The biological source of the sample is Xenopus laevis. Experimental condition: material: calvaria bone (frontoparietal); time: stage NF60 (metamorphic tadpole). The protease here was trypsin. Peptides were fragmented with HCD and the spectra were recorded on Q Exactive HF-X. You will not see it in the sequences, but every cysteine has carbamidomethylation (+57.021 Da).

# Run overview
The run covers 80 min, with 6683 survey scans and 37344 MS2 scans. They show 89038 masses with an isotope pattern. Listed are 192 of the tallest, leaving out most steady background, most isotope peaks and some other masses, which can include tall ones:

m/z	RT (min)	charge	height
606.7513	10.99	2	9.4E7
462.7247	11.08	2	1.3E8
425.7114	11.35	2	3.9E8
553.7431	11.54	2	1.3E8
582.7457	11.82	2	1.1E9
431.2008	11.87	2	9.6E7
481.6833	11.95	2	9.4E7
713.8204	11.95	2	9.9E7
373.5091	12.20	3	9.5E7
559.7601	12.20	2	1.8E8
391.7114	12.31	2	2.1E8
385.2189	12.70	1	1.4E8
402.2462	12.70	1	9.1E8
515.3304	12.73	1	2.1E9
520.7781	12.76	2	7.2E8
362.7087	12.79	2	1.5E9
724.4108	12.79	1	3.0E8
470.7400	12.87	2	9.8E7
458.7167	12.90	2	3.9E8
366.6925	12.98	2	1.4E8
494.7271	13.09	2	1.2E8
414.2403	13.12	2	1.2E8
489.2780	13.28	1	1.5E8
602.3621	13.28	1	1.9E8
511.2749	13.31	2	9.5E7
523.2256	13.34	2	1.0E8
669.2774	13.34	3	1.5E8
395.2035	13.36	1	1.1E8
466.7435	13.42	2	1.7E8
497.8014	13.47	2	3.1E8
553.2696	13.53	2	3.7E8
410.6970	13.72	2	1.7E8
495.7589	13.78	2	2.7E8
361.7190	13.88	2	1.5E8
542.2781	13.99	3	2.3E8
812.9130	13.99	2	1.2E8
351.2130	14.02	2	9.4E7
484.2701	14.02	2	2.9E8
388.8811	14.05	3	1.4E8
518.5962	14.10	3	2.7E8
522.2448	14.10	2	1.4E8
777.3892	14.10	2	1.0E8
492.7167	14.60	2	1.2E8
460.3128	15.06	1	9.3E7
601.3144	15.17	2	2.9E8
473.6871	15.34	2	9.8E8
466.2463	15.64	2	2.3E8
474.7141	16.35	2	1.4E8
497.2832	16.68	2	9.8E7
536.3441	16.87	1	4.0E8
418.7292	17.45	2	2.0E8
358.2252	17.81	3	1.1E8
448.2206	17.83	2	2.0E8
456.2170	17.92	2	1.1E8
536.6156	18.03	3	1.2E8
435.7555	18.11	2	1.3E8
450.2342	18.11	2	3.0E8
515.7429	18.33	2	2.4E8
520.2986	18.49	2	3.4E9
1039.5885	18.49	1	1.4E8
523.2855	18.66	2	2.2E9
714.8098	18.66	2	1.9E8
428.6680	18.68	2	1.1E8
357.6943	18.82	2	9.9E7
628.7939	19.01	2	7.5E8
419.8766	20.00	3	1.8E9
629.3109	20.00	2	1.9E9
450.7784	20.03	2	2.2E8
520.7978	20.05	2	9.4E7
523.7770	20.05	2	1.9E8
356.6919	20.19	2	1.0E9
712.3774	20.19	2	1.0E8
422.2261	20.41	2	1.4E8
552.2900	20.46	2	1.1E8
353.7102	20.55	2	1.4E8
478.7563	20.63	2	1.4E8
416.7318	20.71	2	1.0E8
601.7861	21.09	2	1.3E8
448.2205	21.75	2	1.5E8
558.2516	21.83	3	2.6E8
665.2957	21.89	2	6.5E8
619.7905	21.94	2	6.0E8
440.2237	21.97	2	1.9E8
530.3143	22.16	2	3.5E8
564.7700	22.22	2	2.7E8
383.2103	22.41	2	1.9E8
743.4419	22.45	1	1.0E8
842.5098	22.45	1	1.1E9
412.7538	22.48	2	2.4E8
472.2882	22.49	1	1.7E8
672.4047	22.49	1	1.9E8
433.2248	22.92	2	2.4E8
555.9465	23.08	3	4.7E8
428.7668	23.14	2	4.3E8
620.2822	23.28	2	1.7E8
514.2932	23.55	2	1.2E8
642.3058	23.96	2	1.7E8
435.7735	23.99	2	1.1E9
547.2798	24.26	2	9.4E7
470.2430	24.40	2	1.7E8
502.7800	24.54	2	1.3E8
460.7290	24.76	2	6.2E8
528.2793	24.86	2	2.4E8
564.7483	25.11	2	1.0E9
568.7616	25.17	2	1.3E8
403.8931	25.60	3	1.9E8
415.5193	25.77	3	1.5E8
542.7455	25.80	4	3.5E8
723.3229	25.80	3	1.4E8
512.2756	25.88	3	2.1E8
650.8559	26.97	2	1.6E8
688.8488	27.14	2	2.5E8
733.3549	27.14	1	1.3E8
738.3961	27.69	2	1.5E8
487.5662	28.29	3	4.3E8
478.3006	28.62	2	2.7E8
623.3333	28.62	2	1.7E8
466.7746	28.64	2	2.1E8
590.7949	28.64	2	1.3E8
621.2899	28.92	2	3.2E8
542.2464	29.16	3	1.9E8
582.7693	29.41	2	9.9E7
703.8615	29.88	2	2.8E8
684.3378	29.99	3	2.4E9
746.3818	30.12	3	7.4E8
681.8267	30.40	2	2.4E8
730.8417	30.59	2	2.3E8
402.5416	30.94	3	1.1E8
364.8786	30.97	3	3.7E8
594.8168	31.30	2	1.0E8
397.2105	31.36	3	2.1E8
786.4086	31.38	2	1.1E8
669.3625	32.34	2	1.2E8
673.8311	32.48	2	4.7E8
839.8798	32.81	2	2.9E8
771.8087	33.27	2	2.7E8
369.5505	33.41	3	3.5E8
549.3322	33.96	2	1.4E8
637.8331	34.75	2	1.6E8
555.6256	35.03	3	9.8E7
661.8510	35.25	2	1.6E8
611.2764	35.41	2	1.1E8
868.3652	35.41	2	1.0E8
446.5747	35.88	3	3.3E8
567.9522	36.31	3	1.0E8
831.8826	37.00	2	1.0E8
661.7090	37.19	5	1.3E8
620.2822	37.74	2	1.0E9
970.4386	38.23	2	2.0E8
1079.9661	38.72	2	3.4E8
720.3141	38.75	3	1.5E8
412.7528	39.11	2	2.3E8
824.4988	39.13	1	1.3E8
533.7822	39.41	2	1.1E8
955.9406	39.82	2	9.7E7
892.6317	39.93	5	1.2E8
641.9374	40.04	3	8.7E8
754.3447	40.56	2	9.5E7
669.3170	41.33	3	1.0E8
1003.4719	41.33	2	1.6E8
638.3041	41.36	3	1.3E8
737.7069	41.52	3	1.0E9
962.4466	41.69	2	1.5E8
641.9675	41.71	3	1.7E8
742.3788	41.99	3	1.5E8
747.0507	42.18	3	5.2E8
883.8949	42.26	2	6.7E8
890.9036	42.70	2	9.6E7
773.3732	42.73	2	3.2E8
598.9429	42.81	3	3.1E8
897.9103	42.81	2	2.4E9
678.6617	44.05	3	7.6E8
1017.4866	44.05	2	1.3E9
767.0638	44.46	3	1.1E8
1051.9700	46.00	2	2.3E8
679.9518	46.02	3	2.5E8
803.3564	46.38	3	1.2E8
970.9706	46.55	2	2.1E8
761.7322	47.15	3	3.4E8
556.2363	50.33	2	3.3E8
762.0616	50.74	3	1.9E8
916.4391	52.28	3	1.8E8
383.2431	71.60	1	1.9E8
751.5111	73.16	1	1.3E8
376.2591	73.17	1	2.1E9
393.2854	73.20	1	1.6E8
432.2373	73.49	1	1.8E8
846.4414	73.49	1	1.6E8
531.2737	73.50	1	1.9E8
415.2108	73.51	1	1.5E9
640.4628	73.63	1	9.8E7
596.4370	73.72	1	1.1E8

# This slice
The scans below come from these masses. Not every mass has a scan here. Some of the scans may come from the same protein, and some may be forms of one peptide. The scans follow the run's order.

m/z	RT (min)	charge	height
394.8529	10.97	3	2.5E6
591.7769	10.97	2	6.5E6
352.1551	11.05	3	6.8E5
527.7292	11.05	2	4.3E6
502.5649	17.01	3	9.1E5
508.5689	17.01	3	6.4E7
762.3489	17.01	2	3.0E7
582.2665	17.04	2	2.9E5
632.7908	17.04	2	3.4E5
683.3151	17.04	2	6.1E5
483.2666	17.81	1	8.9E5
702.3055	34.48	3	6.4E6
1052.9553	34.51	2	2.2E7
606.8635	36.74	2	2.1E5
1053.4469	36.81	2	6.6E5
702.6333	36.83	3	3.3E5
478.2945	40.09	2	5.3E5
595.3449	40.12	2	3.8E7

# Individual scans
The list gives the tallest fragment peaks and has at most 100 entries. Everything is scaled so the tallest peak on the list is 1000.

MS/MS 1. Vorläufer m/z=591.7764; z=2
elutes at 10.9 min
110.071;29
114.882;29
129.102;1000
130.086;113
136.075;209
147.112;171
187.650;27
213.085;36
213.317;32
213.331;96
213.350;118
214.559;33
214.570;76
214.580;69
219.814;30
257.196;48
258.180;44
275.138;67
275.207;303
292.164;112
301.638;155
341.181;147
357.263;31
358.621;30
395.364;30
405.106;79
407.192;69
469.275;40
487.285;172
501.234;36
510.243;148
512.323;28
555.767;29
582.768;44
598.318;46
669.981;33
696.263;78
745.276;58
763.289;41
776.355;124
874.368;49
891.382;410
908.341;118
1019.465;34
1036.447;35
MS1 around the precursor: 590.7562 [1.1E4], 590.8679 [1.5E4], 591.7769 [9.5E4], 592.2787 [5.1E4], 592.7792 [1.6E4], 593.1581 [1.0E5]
Fragment ions: 147.112 y1, 275.207 y2, 487.285 y4, 776.355 y6, 891.382 y7, 510.243 y8²⁺, 292.164 b2, 407.192 b3, 696.263 b5, 908.341 b7, 129.102 y1-H2O, 130.086 y1-NH3, 257.196 y2-H2O, 258.180 y2-NH3, 469.275 y4-H2O, 598.318 y5-H2O, 501.234 y8-H2O²⁺, 275.138 b2-NH3, 582.768 parent-H2O²⁺, 213.085 internal PD, 341.181 internal PDK, 405.106 internal DCE, 136.075 imm. Y
ID: YKDCEPDKK [secure, 99%]

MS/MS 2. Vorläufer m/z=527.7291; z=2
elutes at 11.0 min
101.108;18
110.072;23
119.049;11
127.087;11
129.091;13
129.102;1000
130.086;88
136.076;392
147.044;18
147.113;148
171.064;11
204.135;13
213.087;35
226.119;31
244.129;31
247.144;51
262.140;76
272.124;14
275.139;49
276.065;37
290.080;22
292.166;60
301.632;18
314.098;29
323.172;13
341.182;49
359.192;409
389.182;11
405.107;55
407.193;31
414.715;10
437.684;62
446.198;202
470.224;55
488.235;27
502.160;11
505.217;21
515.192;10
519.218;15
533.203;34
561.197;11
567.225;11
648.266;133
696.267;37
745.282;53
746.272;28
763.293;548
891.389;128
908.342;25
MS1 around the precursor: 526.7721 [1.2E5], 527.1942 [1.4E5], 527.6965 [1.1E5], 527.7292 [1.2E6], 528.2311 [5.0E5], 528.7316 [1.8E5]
Compared with scan 1, this peptide measures about 128.09 Da lighter. Shared peaks include that scan's b2, b3, b5, b7 and y1. Moved by the same mass, divided by the ion's charge: scan 1's y4 to 359.192 (y3 here), y6 to 648.266 (y5 here), y7 to 763.293 (y6 here), y8²⁺ to 446.198 (y7²⁺ here).
Fragment ions: 147.113 y1, 262.140 y2, 359.192 y3, 488.235 y4, 648.266 y5, 763.293 y6, 891.389 y7, 446.198 y7²⁺, 292.166 b2, 407.193 b3, 567.225 b4, 696.267 b5, 908.342 b7, 129.102 y1-H2O, 130.086 y1-NH3, 244.129 y2-H2O, 341.182 y3-H2O, 470.224 y4-H2O, 745.282 y6-H2O, 746.272 y6-NH3, 437.684 y7-NH3²⁺, 275.139 b2-NH3, 389.182 b3-H2O, 519.218 parent-NH3²⁺, 213.087 internal PD, 276.065 internal DC, 290.080 internal CE, 405.107 internal DCE, 502.160 internal DCEP, 533.203 internal KDCE, 101.108 imm. K, 136.076 imm. Y
ID: YKDCEPDK [secure, 99%]

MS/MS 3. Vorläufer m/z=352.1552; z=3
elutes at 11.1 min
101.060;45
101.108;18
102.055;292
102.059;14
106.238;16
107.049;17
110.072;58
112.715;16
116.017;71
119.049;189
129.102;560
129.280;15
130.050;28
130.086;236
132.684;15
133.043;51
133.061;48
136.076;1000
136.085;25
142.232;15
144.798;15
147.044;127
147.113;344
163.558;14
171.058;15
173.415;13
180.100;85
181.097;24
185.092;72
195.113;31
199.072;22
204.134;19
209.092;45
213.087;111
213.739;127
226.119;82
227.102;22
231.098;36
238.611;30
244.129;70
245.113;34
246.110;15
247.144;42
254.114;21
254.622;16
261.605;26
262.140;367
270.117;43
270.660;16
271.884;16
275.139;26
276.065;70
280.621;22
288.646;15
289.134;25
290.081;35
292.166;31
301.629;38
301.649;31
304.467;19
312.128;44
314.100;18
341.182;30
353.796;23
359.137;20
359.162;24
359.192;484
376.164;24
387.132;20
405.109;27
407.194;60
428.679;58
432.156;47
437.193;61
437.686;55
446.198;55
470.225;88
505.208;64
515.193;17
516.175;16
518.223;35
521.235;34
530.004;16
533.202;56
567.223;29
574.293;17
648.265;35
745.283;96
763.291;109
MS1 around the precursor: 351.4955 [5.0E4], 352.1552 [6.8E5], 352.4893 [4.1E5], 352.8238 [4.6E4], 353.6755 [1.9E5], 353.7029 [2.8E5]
Same neutral mass as scan 2, at another charge and at about the same time. Shared peaks include scan 2's b3, b4, y1, y2, y3, y5, y6 and y7²⁺.
Fragment ions: 147.113 y1, 262.140 y2, 359.192 y3, 180.100 y3²⁺, 648.265 y5, 763.291 y6, 446.198 y7²⁺, 292.166 b2, 407.194 b3, 567.223 b4, 129.102 y1-H2O, 130.086 y1-NH3, 244.129 y2-H2O, 245.113 y2-NH3, 341.182 y3-H2O, 470.225 y4-H2O, 745.283 y6-H2O, 437.193 y7-H2O²⁺, 437.686 y7-NH3²⁺, 275.139 b2-NH3, 185.092 internal PD-CO, 209.092 internal EP-H2O, 213.087 internal PD, 227.102 internal EP, 276.065 internal DC, 290.081 internal CE, 387.132 internal CEP, 405.109 internal DCE, 533.202 internal KDCE, 101.108 imm. K, 102.055 imm. E, 133.043 imm. C(cam), 136.076 imm. Y
ID: YKDCEPDK [secure, 99%]

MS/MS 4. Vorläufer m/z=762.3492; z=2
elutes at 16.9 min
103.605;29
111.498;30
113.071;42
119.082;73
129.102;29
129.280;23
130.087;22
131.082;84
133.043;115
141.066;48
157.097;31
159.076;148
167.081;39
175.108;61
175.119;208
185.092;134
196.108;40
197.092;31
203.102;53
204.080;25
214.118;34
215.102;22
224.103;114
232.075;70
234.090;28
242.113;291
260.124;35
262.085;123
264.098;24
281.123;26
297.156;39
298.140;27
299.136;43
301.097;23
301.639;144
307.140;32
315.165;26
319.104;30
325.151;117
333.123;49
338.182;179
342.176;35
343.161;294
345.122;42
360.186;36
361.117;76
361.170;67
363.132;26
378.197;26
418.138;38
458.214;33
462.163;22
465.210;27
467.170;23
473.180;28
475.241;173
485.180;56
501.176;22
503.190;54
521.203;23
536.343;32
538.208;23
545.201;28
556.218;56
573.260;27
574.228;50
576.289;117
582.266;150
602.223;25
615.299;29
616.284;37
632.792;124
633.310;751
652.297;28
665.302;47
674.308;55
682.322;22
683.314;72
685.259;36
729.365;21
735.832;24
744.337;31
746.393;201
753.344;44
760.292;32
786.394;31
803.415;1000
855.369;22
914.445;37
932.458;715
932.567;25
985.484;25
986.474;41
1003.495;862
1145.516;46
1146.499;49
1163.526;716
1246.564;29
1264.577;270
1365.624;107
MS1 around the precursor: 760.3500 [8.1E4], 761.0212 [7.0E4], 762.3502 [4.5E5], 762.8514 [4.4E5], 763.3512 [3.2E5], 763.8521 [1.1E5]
Fragment ions: 175.119 y1, 338.182 y2, 475.241 y3, 576.289 y4, 633.310 y5, 746.393 y6, 803.415 y7, 932.458 y8, 1003.495 y9, 1163.526 y10, 582.266 y10²⁺, 1264.577 y11, 632.792 y11²⁺, 1365.624 y12, 683.314 y12²⁺, 159.076 b2, 260.124 b3, 361.170 b4, 521.203 b5, 458.214 y3-NH3, 615.299 y5-H2O, 616.284 y5-NH3, 729.365 y6-NH3, 786.394 y7-NH3, 914.445 y8-H2O, 985.484 y9-H2O, 986.474 y9-NH3, 1145.516 y10-H2O, 1146.499 y10-NH3, 573.260 y10-H2O²⁺, 1246.564 y11-H2O, 674.308 y12-H2O²⁺, 141.066 b2-H2O, 242.113 b3-H2O, 343.161 b4-H2O, 503.190 b5-H2O, 574.228 b6-H2O, 760.292 b8-H2O, 131.082 a2, 753.344 parent-H2O²⁺, 175.108 internal TT-CO, 185.092 internal TT-H2O, 203.102 internal TT, 204.080 internal CA-CO, 232.075 internal CA, 234.090 internal TC-CO, 262.085 internal TC, 333.123 internal TCA, 345.122 internal TTC-H2O, 361.117 internal CAE, 363.132 internal TTC, 418.138 internal CAEG, 462.163 internal TCAE, 133.043 imm. C(cam)
ID: GTTTCAEGIGTHYR [secure, 99%]

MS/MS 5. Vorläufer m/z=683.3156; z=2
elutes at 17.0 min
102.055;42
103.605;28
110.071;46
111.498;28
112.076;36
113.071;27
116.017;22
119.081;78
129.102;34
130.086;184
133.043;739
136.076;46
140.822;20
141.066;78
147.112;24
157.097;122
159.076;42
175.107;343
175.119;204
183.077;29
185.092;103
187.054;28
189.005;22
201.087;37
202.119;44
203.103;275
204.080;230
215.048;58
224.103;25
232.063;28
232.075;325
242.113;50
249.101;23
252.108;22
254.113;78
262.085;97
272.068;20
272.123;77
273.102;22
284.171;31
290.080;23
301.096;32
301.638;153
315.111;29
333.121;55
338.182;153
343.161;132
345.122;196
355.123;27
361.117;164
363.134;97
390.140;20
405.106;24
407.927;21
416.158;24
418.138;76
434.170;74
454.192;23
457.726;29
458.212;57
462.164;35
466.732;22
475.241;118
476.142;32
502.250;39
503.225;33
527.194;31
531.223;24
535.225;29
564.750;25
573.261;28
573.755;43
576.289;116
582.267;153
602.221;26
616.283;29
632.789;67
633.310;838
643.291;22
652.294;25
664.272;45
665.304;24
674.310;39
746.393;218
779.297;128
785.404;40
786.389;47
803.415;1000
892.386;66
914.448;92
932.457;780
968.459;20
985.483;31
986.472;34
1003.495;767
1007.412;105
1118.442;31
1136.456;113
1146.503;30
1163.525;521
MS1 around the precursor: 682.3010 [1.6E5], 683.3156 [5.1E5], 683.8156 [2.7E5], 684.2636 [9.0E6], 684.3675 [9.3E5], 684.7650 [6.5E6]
Against scan 4, this peptide measures about 158.07 Da lighter. The two peak together, so the shorter may have broken off the longer in the ion source. Shared peaks include that scan's y5, y6, y7, y8, y9, y10, y10²⁺ and y11²⁺. Shifted by that mass: scan 4's b4 to 203.103 (b2 here), b5 to 363.134 (b3 here).
Fragment ions: 175.119 y1, 338.182 y2, 475.241 y3, 576.289 y4, 633.310 y5, 746.393 y6, 803.415 y7, 932.457 y8, 466.732 y8²⁺, 1003.495 y9, 502.250 y9²⁺, 1163.525 y10, 582.267 y10²⁺, 632.789 y11²⁺, 203.103 b2, 363.134 b3, 434.170 b4, 458.212 y3-NH3, 616.283 y5-NH3, 785.404 y7-H2O, 786.389 y7-NH3, 914.448 y8-H2O, 457.726 y8-H2O²⁺, 985.483 y9-H2O, 986.472 y9-NH3, 1146.503 y10-NH3, 573.261 y10-H2O²⁺, 573.755 y10-NH3²⁺, 185.092 b2-H2O, 345.122 b3-H2O, 416.158 b4-H2O, 602.221 b6-H2O, 175.107 a2, 674.310 parent-H2O²⁺, 141.066 internal GT-H2O, 159.076 internal GT, 183.077 internal AE-H2O, 201.087 internal AE, 204.080 internal CA-CO, 232.075 internal CA, 262.085 internal TC, 315.111 internal TCA-H2O, 333.121 internal TCA, 361.117 internal CAE, 418.138 internal CAEG, 462.164 internal TCAE, 102.055 imm. E, 110.071 imm. H, 133.043 imm. C(cam), 136.076 imm. Y
ID: TTCAEGIGTHYR [secure, 99%]

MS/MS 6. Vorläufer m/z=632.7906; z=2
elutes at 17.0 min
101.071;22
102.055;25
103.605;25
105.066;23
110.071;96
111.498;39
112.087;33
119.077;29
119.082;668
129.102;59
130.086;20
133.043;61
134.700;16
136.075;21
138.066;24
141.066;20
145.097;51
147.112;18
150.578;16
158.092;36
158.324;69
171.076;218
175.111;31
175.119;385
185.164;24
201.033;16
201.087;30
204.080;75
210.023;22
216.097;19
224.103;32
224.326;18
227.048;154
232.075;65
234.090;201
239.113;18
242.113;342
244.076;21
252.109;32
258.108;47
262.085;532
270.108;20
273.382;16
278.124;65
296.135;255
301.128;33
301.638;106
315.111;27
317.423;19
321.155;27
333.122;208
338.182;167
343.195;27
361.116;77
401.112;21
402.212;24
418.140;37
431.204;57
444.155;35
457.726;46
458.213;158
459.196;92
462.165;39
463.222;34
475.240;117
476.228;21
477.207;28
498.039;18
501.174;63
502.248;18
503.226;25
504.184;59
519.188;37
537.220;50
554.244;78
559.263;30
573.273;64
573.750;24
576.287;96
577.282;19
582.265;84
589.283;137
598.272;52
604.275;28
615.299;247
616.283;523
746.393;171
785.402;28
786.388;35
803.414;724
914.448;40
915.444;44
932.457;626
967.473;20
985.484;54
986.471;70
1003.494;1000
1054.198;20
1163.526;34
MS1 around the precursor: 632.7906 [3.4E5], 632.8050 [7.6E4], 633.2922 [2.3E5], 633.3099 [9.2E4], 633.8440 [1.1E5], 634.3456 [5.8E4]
Relative to scan 5, the neutral mass is about 101.05 Da lighter. The two peak together, so the shorter may have broken off the longer in the ion source. Shared peaks include scan 5's y4, y6, y7, y8, y9, y9²⁺, y10 and y10²⁺. Moved by the same mass: that scan's b3 to 262.085 (b2 here), b4 to 333.122 (b3 here).
Fragment ions: 175.119 y1, 338.182 y2, 475.240 y3, 576.287 y4, 746.393 y6, 803.414 y7, 402.212 y7²⁺, 932.457 y8, 1003.494 y9, 502.248 y9²⁺, 1163.526 y10, 582.265 y10²⁺, 262.085 b2, 333.122 b3, 462.165 b4, 519.188 b5, 158.092 y1-NH3, 321.155 y2-NH3, 458.213 y3-NH3, 559.263 y4-NH3, 615.299 y5-H2O, 616.283 y5-NH3, 785.402 y7-H2O, 786.388 y7-NH3, 914.448 y8-H2O, 457.726 y8-H2O²⁺, 985.484 y9-H2O, 986.471 y9-NH3, 573.750 y10-NH3²⁺, 244.076 b2-H2O, 315.111 b3-H2O, 444.155 b4-H2O, 501.174 b5-H2O, 234.090 a2, 201.087 internal AE, 204.080 internal CA-CO, 232.075 internal CA, 239.113 internal TH, 258.108 internal AEG, 278.124 internal GTH-H2O, 296.135 internal GTH, 301.128 internal HY, 361.116 internal CAE, 418.140 internal CAEG, 459.196 internal GTHY, 102.055 imm. E, 110.071 imm. H, 112.087 imm. R-NH3, 133.043 imm. C(cam), 136.075 imm. Y, 915.444 y8-H2O isotope
ID: TCAEGIGTHYR [secure, 99%]

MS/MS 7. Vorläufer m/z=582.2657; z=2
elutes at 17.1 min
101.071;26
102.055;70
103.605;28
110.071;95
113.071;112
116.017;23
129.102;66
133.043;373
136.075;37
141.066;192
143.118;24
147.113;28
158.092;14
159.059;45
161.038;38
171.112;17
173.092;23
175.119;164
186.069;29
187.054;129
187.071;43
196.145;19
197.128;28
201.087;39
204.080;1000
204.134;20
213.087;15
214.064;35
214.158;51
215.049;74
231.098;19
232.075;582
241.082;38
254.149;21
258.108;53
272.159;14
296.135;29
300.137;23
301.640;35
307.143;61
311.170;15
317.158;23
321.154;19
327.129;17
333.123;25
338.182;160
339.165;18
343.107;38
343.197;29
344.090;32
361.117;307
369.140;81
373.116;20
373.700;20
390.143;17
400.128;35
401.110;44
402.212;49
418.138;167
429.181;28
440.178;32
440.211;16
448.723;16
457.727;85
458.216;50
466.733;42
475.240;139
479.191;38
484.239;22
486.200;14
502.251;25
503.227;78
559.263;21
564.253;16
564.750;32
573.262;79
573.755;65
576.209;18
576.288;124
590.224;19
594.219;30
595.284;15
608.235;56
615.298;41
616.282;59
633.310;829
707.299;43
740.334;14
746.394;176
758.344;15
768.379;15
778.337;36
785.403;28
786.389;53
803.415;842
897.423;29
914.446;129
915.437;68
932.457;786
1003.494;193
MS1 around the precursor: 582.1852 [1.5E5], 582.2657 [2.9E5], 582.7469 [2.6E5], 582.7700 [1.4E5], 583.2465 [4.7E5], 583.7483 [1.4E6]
Compared with scan 6, this peptide measures about 101.05 Da lighter. The two peak together, so the shorter may have broken off the longer in the ion source. Recurring here: scan 6's y3, y4, y6, y7, y7²⁺, y8, y9 and y9²⁺. Moved by the same mass: that scan's b3 to 232.075 (b2 here), b4 to 361.117 (b3 here), b5 to 418.138 (b4 here).
Fragment ions: 175.119 y1, 338.182 y2, 475.240 y3, 576.288 y4, 633.310 y5, 317.158 y5²⁺, 746.394 y6, 373.700 y6²⁺, 803.415 y7, 402.212 y7²⁺, 932.457 y8, 466.733 y8²⁺, 1003.494 y9, 502.251 y9²⁺, 232.075 b2, 361.117 b3, 418.138 b4, 158.092 y1-NH3, 321.154 y2-NH3, 458.216 y3-NH3, 559.263 y4-NH3, 615.298 y5-H2O, 616.282 y5-NH3, 785.403 y7-H2O, 786.389 y7-NH3, 914.446 y8-H2O, 915.437 y8-NH3, 457.727 y8-H2O²⁺, 214.064 b2-H2O, 343.107 b3-H2O, 400.128 b4-H2O, 486.200 b9-H2O²⁺, 133.043 a1, 204.080 a2, 333.123 a3, 390.143 a4, 573.262 parent-H2O²⁺, 573.755 parent-NH3²⁺, 143.118 internal GI-CO, 171.112 internal GI, 173.092 internal AE-CO, 187.071 internal EG, 201.087 internal AE, 254.149 internal IGT-H2O, 258.108 internal AEG, 272.159 internal IGT, 296.135 internal GTH, 102.055 imm. E, 110.071 imm. H, 136.075 imm. Y
ID: CAEGIGTHYR [secure, 99%]

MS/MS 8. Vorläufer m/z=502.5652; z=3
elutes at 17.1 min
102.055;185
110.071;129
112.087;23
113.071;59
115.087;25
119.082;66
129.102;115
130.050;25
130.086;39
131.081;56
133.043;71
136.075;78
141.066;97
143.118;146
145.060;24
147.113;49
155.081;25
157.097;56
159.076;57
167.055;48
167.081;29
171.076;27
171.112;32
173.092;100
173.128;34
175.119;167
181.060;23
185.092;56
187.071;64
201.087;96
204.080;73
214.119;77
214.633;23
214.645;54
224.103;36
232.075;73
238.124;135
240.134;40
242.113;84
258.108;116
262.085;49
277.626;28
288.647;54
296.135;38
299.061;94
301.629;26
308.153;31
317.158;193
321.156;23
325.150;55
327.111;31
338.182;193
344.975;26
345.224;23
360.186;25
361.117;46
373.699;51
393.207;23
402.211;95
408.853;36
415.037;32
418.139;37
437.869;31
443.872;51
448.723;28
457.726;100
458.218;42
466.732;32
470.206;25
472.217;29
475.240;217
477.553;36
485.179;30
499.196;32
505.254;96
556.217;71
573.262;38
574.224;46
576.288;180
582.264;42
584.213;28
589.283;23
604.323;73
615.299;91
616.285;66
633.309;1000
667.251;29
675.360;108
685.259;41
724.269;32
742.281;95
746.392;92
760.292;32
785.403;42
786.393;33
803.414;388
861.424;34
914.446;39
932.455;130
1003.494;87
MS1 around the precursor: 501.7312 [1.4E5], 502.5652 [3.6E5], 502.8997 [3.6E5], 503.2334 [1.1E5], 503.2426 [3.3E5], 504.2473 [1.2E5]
Compared with scan 4, the neutral mass is about 18.01 Da lighter. Shared peaks include that scan's y3, y4, y5, y6, y7, y8, y9 and y10²⁺. Moved by the same mass: scan 4's b3 to 242.113.
Fragment ions: 175.119 y1, 338.182 y2, 475.240 y3, 238.124 y3²⁺, 576.288 y4, 288.647 y4²⁺, 633.309 y5, 317.158 y5²⁺, 746.392 y6, 373.699 y6²⁺, 803.414 y7, 402.211 y7²⁺, 932.455 y8, 466.732 y8²⁺, 1003.494 y9, 582.264 y10²⁺, 159.076 b2, 242.113 b3, 574.224 b6, 760.292 b8, 321.156 y2-NH3, 458.218 y3-NH3, 615.299 y5-H2O, 616.285 y5-NH3, 308.153 y5-H2O²⁺, 785.403 y7-H2O, 786.393 y7-NH3, 393.207 y7-H2O²⁺, 914.446 y8-H2O, 457.726 y8-H2O²⁺, 573.262 y10-H2O²⁺, 141.066 b2-H2O, 224.103 b3-H2O, 325.150 b4-H2O, 485.179 b5-H2O, 556.217 b6-H2O, 685.259 b7-H2O, 742.281 b8-H2O, 131.081 a2, 214.119 a3, 143.118 internal GI-CO, 157.097 internal TT[Dehydrated]-CO, 167.081 internal TT[Dehydrated]-H2O, 171.112 internal GI, 173.092 internal AE-CO, 185.092 internal TT[Dehydrated], 187.071 internal EG, 201.087 internal AE, 204.080 internal CA-CO, 232.075 internal CA, 258.108 internal AEG, 262.085 internal TC, 296.135 internal GTH, 361.117 internal CAE, 418.139 internal CAEG, 102.055 imm. E, 110.071 imm. H, 112.087 imm. R-NH3, 133.043 imm. C(cam), 136.075 imm. Y
ID: GTT[Dehydrated]TCAEGIGTHYR [uncertain, 60%]; or GTTT[Dehydrated]CAEGIGTHYR [outside chance, 15%]; or GT[Dehydrated]TTCAEGIGTHYR [outside chance, 10%]

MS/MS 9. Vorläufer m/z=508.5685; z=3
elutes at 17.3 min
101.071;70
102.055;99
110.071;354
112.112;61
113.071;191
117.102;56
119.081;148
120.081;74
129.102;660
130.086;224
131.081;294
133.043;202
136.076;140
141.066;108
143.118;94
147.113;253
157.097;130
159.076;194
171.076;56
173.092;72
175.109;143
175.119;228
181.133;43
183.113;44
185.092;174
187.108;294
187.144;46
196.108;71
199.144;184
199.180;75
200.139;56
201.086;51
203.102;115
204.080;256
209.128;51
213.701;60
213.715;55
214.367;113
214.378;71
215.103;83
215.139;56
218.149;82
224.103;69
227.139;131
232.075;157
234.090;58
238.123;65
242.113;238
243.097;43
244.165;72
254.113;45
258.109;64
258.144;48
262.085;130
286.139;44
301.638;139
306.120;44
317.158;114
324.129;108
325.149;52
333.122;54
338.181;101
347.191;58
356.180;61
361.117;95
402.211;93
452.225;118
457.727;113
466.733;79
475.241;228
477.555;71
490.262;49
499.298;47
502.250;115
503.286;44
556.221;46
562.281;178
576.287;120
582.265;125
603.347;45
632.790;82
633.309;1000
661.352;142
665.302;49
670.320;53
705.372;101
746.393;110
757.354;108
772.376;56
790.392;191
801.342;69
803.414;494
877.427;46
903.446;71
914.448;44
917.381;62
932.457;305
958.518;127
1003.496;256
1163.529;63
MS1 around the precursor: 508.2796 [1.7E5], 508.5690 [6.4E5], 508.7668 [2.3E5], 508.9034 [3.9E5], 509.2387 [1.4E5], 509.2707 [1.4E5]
The same neutral mass as scan 4, in a different charge state and at about the same time. Shared peaks include that scan's y5, y6, y7, y8, y9, y10, y10²⁺ and y11²⁺.
Fragment ions: 175.119 y1, 338.181 y2, 475.241 y3, 238.123 y3²⁺, 576.287 y4, 633.309 y5, 317.158 y5²⁺, 746.393 y6, 803.414 y7, 402.211 y7²⁺, 932.457 y8, 466.733 y8²⁺, 1003.496 y9, 502.250 y9²⁺, 1163.529 y10, 582.265 y10²⁺, 632.790 y11²⁺, 159.076 b2, 914.448 y8-H2O, 457.727 y8-H2O²⁺, 141.066 b2-H2O, 242.113 b3-H2O, 131.081 a2, 258.109 internal AEG, 333.122 internal TCA, 361.117 internal CAE, 102.055 imm. E, 110.071 imm. H, 133.043 imm. C(cam), 136.076 imm. Y
ID: GTTTCAEGIGTHYR [secure, 99%]

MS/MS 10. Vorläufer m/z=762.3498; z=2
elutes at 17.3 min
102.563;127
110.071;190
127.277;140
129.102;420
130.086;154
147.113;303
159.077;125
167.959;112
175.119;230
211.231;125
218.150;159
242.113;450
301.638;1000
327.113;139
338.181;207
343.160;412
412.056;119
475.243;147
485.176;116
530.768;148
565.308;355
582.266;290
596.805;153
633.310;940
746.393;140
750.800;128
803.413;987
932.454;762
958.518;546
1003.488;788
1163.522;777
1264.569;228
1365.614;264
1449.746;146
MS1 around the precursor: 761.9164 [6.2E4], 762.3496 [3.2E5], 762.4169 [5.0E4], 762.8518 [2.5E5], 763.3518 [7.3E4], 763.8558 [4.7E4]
The same precursor as scan 4 and at about the same time. Recurring here: scan 4's y6, y7, y8, y9, y10, y10²⁺, y11 and y12.
Fragment ions: 175.119 y1, 338.181 y2, 475.243 y3, 633.310 y5, 746.393 y6, 803.413 y7, 932.454 y8, 1003.488 y9, 1163.522 y10, 582.266 y10²⁺, 1264.569 y11, 1365.614 y12, 159.077 b2, 242.113 b3-H2O, 343.160 b4-H2O, 110.071 imm. H
ID: GTTTCAEGIGTHYR [secure, 99%]

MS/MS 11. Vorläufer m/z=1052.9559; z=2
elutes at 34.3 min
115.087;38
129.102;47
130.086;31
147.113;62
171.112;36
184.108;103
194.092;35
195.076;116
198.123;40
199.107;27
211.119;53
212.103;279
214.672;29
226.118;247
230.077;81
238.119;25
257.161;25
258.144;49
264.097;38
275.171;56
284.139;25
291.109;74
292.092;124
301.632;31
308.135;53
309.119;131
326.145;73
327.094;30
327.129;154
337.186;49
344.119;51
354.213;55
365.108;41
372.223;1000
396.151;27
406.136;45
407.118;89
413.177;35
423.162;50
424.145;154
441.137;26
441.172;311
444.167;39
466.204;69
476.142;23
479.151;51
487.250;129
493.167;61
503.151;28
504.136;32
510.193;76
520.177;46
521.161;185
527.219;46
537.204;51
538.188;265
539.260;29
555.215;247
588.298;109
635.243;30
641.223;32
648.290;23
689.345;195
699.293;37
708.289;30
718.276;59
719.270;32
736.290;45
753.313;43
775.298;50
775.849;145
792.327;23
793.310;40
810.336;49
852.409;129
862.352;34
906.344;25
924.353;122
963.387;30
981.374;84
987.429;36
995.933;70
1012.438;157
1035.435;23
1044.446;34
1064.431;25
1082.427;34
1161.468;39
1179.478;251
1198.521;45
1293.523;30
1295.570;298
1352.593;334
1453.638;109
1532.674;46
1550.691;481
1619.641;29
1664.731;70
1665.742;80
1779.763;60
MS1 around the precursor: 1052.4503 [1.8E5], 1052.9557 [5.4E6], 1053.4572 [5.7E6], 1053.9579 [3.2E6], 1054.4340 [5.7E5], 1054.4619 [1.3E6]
Fragment ions: 147.113 y1, 275.171 y2, 372.223 y3, 487.250 y4, 588.298 y5, 689.345 y6, 852.409 y7, 1012.438 y8, 1198.521 y9, 1295.570 y10, 648.290 y10²⁺, 1352.593 y11, 1453.638 y12, 1550.691 y13, 775.849 y13²⁺, 1664.731 y14, 1779.763 y15, 995.933 y17²⁺, 212.103 b2, 326.145 b3, 441.172 b4, 555.215 b5, 753.313 b7, 810.336 b8, 129.102 y1-H2O, 130.086 y1-NH3, 257.161 y2-H2O, 258.144 y2-NH3, 354.213 y3-H2O, 1532.674 y13-H2O, 194.092 b2-H2O, 195.076 b2-NH3, 308.135 b3-H2O, 309.119 b3-NH3, 423.162 b4-H2O, 424.145 b4-NH3, 537.204 b5-H2O, 538.188 b5-NH3, 635.243 b6-NH3, 736.290 b7-NH3, 792.327 b8-H2O, 793.310 b8-NH3, 184.108 a2, 413.177 a4, 527.219 a5, 1044.446 parent-NH3²⁺, 171.112 internal PT-CO, 198.123 internal PQ-CO, 199.107 internal PT, 226.118 internal PQ, 230.077 internal ND, 284.139 internal PW, 327.129 internal PND, 344.119 internal NDN, 444.167 internal PWC, 539.260 internal PTGPW, 699.293 internal PTGPWC, 1665.742 y14 isotope
ID: NPNDNPTGPWCYTTDPQK [secure, 99%]

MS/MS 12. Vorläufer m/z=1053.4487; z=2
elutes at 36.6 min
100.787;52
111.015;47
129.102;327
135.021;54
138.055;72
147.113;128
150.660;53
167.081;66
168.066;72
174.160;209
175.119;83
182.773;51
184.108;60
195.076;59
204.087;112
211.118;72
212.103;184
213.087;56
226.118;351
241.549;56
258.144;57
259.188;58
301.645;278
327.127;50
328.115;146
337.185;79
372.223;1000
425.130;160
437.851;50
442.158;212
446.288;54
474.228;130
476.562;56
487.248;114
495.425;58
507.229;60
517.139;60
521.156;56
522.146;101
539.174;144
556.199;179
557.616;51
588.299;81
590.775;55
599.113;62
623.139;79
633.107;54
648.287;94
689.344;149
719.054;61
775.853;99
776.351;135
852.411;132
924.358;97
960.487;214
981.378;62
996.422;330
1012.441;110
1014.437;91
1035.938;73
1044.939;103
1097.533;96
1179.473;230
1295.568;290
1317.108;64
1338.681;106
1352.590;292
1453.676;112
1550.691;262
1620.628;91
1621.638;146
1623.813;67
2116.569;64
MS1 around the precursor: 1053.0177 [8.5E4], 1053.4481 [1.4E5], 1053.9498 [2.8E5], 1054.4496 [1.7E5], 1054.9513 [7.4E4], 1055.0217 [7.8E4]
Compared with scan 11, the neutral mass is about 0.99 Da heavier. Shared peaks include scan 11's y6, y7, y8, y10, y10²⁺, y11, y13 and y13²⁺. Moved by the same mass, divided by the ion's charge: that scan's b3 to 327.127, b4 to 442.158, b5 to 556.199, y17²⁺ to 996.422.
Fragment ions: 147.113 y1, 372.223 y3, 487.248 y4, 588.299 y5, 689.344 y6, 852.411 y7, 1012.441 y8, 1295.568 y10, 648.287 y10²⁺, 1352.590 y11, 1550.691 y13, 775.853 y13²⁺, 996.422 y17²⁺, 212.103 b2, 327.127 b3, 442.158 b4, 556.199 b5, 129.102 y1-H2O, 258.144 y2-NH3, 195.076 b2-NH3, 425.130 b4-NH3, 539.174 b5-NH3, 184.108 a2, 1044.939 parent-NH3²⁺, 213.087 internal PN[Deamidated], 226.118 internal PQ, 328.115 internal PN[Deamidated]D, 776.351 y13²⁺ isotope
ID: NPN[Deamidated]DNPTGPWCYTTDPQK [probable, 95%]

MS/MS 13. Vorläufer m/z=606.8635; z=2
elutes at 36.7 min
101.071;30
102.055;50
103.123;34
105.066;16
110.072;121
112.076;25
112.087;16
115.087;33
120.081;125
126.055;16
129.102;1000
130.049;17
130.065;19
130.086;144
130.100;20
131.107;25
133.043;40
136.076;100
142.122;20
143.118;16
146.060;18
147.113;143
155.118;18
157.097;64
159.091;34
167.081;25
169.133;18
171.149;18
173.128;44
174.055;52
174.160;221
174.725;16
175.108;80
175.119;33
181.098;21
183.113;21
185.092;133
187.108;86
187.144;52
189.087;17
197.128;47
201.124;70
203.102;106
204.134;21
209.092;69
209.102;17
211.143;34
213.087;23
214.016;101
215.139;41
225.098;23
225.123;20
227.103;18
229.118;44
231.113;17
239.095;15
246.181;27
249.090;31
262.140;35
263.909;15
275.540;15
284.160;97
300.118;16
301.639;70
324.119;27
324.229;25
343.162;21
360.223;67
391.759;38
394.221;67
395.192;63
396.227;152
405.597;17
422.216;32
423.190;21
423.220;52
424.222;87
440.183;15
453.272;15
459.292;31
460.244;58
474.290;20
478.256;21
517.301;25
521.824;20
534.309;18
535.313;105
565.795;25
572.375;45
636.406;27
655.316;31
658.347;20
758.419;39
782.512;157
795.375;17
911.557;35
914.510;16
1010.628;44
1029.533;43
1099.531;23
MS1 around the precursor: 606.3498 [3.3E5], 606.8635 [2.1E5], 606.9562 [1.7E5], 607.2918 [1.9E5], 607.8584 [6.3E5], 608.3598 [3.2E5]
Fragment ions: 147.113 y1, 246.181 y2, 360.223 y3, 459.292 y4, 572.375 y5, 782.512 y7, 391.759 y7²⁺, 911.557 y8, 1010.628 y9, 203.102 b2, 129.102 y1-H2O, 130.086 y1-NH3, 185.092 b2-H2O, 284.160 b3-H2O, 175.108 a2, 324.229 internal PLL, 453.272 internal EPLL, 636.406 internal PLLVNV, 102.055 imm. E
ID: TTVEPLLVNVK [secure, 99%]

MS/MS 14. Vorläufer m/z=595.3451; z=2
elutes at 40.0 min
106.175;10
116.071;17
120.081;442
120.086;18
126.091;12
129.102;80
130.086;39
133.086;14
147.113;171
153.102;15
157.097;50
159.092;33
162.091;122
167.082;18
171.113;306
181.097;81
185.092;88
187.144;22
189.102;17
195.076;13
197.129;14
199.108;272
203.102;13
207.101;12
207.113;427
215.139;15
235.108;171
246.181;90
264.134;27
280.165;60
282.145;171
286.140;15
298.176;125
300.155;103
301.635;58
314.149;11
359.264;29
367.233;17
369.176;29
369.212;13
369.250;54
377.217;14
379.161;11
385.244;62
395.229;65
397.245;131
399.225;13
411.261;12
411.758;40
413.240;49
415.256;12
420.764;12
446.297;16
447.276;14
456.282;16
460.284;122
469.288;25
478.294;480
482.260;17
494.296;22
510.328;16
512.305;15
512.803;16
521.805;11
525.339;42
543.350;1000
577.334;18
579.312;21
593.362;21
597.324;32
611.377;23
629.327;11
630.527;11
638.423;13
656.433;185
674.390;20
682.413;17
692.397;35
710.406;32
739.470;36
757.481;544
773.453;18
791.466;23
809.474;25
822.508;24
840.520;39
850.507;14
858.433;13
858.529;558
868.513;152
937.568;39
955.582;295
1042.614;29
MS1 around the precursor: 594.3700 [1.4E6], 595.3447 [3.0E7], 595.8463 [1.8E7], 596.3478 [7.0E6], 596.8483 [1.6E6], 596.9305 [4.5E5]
Fragment ions: 147.113 y1, 246.181 y2, 359.264 y3, 446.297 y4, 543.350 y5, 656.433 y6, 757.481 y7, 858.529 y8, 955.582 y9, 478.294 y9²⁺, 1042.614 y10, 521.805 y10²⁺, 235.108 b2, 129.102 y1-H2O, 130.086 y1-NH3, 525.339 y5-H2O, 638.423 y6-H2O, 739.470 y7-H2O, 840.520 y8-H2O, 420.764 y8-H2O²⁺, 937.568 y9-H2O, 469.288 y9-H2O²⁺, 512.803 y10-H2O²⁺, 314.149 b3-H2O, 629.327 b6-H2O, 207.113 a2, 157.097 internal SP-CO, 167.082 internal SP-H2O, 171.113 internal PT-CO, 181.097 internal PT-H2O, 185.092 internal SP, 187.144 internal TI-CO, 197.129 internal TI-H2O, 199.108 internal PT, 203.102 internal TT, 215.139 internal TI, 280.165 internal IPS-H2O, 282.145 internal PTT-H2O, 286.140 internal SPT, 298.176 internal IPS, 300.155 internal PTT, 397.245 internal PSLV, 399.225 internal TIPS, 411.261 internal IPSL, 413.240 internal PTTI, 597.324 internal PTTIPS, 120.081 imm. F
ID: FSPTTIPSLVK [secure, 99%]

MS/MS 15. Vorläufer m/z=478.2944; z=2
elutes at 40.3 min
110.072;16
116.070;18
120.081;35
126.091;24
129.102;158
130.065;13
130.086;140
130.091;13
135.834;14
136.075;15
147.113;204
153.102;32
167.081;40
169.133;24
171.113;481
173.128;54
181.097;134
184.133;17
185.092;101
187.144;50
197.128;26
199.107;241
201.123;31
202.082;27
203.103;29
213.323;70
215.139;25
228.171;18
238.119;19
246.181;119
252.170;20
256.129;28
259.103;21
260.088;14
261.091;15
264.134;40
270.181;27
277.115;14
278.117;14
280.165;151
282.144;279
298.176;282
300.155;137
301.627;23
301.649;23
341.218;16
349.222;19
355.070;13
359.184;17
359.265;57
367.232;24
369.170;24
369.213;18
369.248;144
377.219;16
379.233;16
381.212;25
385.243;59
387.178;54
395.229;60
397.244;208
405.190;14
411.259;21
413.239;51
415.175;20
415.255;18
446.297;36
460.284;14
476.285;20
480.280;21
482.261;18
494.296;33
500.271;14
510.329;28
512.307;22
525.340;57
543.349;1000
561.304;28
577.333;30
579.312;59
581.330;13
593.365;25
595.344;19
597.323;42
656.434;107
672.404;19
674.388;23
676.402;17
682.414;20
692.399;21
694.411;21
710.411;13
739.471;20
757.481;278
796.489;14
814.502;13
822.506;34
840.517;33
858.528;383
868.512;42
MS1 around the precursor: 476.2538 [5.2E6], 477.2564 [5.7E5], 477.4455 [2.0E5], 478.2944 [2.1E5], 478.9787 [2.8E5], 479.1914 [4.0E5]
Relative to scan 14, this peptide measures about 234.10 Da lighter. The two peak together, so the shorter may have broken off the longer in the ion source. The peaks in common include that scan's y1, y2, y3, y4, y5, y6, y7 and y8.
Fragment ions: 147.113 y1, 246.181 y2, 359.265 y3, 446.297 y4, 543.349 y5, 656.434 y6, 757.481 y7, 858.528 y8, 199.107 b2, 300.155 b3, 413.239 b4, 597.323 b6, 710.411 b7, 129.102 y1-H2O, 130.086 y1-NH3, 228.171 y2-H2O, 215.139 y4-NH3²⁺, 525.340 y5-H2O, 739.471 y7-H2O, 840.517 y8-H2O, 181.097 b2-H2O, 282.144 b3-H2O, 395.229 b4-H2O, 579.312 b6-H2O, 692.399 b7-H2O, 171.113 a2, 385.243 a4, 682.414 a7, 167.081 internal PS-H2O, 173.128 internal SL-CO, 185.092 internal PS, 201.123 internal SL, 203.103 internal TT, 280.165 internal IPS-H2O, 298.176 internal IPS, 397.244 internal PSLV, 411.259 internal IPSL
ID: PTTIPSLVK [secure, 99%]

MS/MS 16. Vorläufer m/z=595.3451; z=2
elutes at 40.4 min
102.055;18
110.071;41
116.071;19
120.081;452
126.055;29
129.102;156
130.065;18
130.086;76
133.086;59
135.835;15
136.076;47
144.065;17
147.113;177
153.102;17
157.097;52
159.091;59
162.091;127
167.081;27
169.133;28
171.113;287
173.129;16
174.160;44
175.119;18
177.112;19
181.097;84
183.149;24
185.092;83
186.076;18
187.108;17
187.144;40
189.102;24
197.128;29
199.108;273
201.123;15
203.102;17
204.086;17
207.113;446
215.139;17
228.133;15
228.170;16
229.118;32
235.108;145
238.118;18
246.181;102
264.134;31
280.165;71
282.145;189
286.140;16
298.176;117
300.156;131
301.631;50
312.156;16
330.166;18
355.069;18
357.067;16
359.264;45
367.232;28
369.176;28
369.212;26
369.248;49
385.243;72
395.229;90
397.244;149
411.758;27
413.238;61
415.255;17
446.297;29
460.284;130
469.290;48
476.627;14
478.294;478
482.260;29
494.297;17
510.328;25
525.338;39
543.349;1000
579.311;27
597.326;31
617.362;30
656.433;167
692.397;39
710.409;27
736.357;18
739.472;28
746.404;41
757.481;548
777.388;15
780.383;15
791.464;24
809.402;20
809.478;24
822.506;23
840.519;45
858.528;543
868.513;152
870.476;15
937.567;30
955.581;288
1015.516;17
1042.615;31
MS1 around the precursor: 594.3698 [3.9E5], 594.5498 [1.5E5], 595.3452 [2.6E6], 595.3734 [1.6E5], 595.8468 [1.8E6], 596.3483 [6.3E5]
The same precursor as scan 14 and at about the same time. Recurring here: that scan's y4, y5, y6, y7, y8, y9, y9²⁺ and y10.
Fragment ions: 147.113 y1, 246.181 y2, 359.264 y3, 446.297 y4, 543.349 y5, 656.433 y6, 757.481 y7, 858.528 y8, 955.581 y9, 478.294 y9²⁺, 1042.615 y10, 235.108 b2, 129.102 y1-H2O, 130.086 y1-NH3, 228.170 y2-H2O, 525.338 y5-H2O, 739.472 y7-H2O, 840.519 y8-H2O, 937.567 y9-H2O, 469.290 y9-H2O²⁺, 207.113 a2, 157.097 internal SP-CO, 167.081 internal SP-H2O, 171.113 internal PT-CO, 173.129 internal SL-CO, 181.097 internal PT-H2O, 185.092 internal SP, 187.144 internal TI-CO, 197.128 internal TI-H2O, 199.108 internal PT, 201.123 internal SL, 203.102 internal TT, 215.139 internal TI, 280.165 internal IPS-H2O, 282.145 internal PTT-H2O, 286.140 internal SPT, 298.176 internal IPS, 300.156 internal PTT, 397.244 internal PSLV, 413.238 internal PTTI, 597.326 internal PTTIPS, 120.081 imm. F
ID: FSPTTIPSLVK [secure, 99%]

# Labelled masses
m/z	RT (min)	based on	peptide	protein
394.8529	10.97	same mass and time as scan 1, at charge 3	YKDCEPDKK	f2.S
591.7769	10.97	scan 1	YKDCEPDKK	f2.S
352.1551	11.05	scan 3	YKDCEPDK	f2.S
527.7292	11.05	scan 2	YKDCEPDK	f2.S
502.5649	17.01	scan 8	GTT[Dehydrated]TCAEGIGTHYR (site uncertain)	f2.S
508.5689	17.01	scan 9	GTTTCAEGIGTHYR	f2.S
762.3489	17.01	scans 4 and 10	GTTTCAEGIGTHYR	f2.S
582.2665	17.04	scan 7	CAEGIGTHYR	f2.S
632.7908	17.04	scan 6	TCAEGIGTHYR	f2.S
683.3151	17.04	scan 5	TTCAEGIGTHYR	f2.S
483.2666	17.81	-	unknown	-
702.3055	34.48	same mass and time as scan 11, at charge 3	NPNDNPTGPWCYTTDPQK	f2.S
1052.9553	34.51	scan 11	NPNDNPTGPWCYTTDPQK	f2.S
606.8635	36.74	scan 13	TTVEPLLVNVK	f2.S
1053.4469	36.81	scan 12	NPN[Deamidated]DNPTGPWCYTTDPQK	f2.S
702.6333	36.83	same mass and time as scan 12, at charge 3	NPN[Deamidated]DNPTGPWCYTTDPQK	f2.S
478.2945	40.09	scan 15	PTTIPSLVK	f2.S
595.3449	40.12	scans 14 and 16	FSPTTIPSLVK	f2.S

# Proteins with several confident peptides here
- Scans 1, 2, 3, 4, 5, 6, 7, 8, 9, 10, 11, 12, 13, 14, 15 and 16: 10 peptides of Prothrombin (f2.S, Q6DFJ5). These scans cover residues 85-93, 104-117, 142-152, 157-174 and 189-199 of its 607 residues.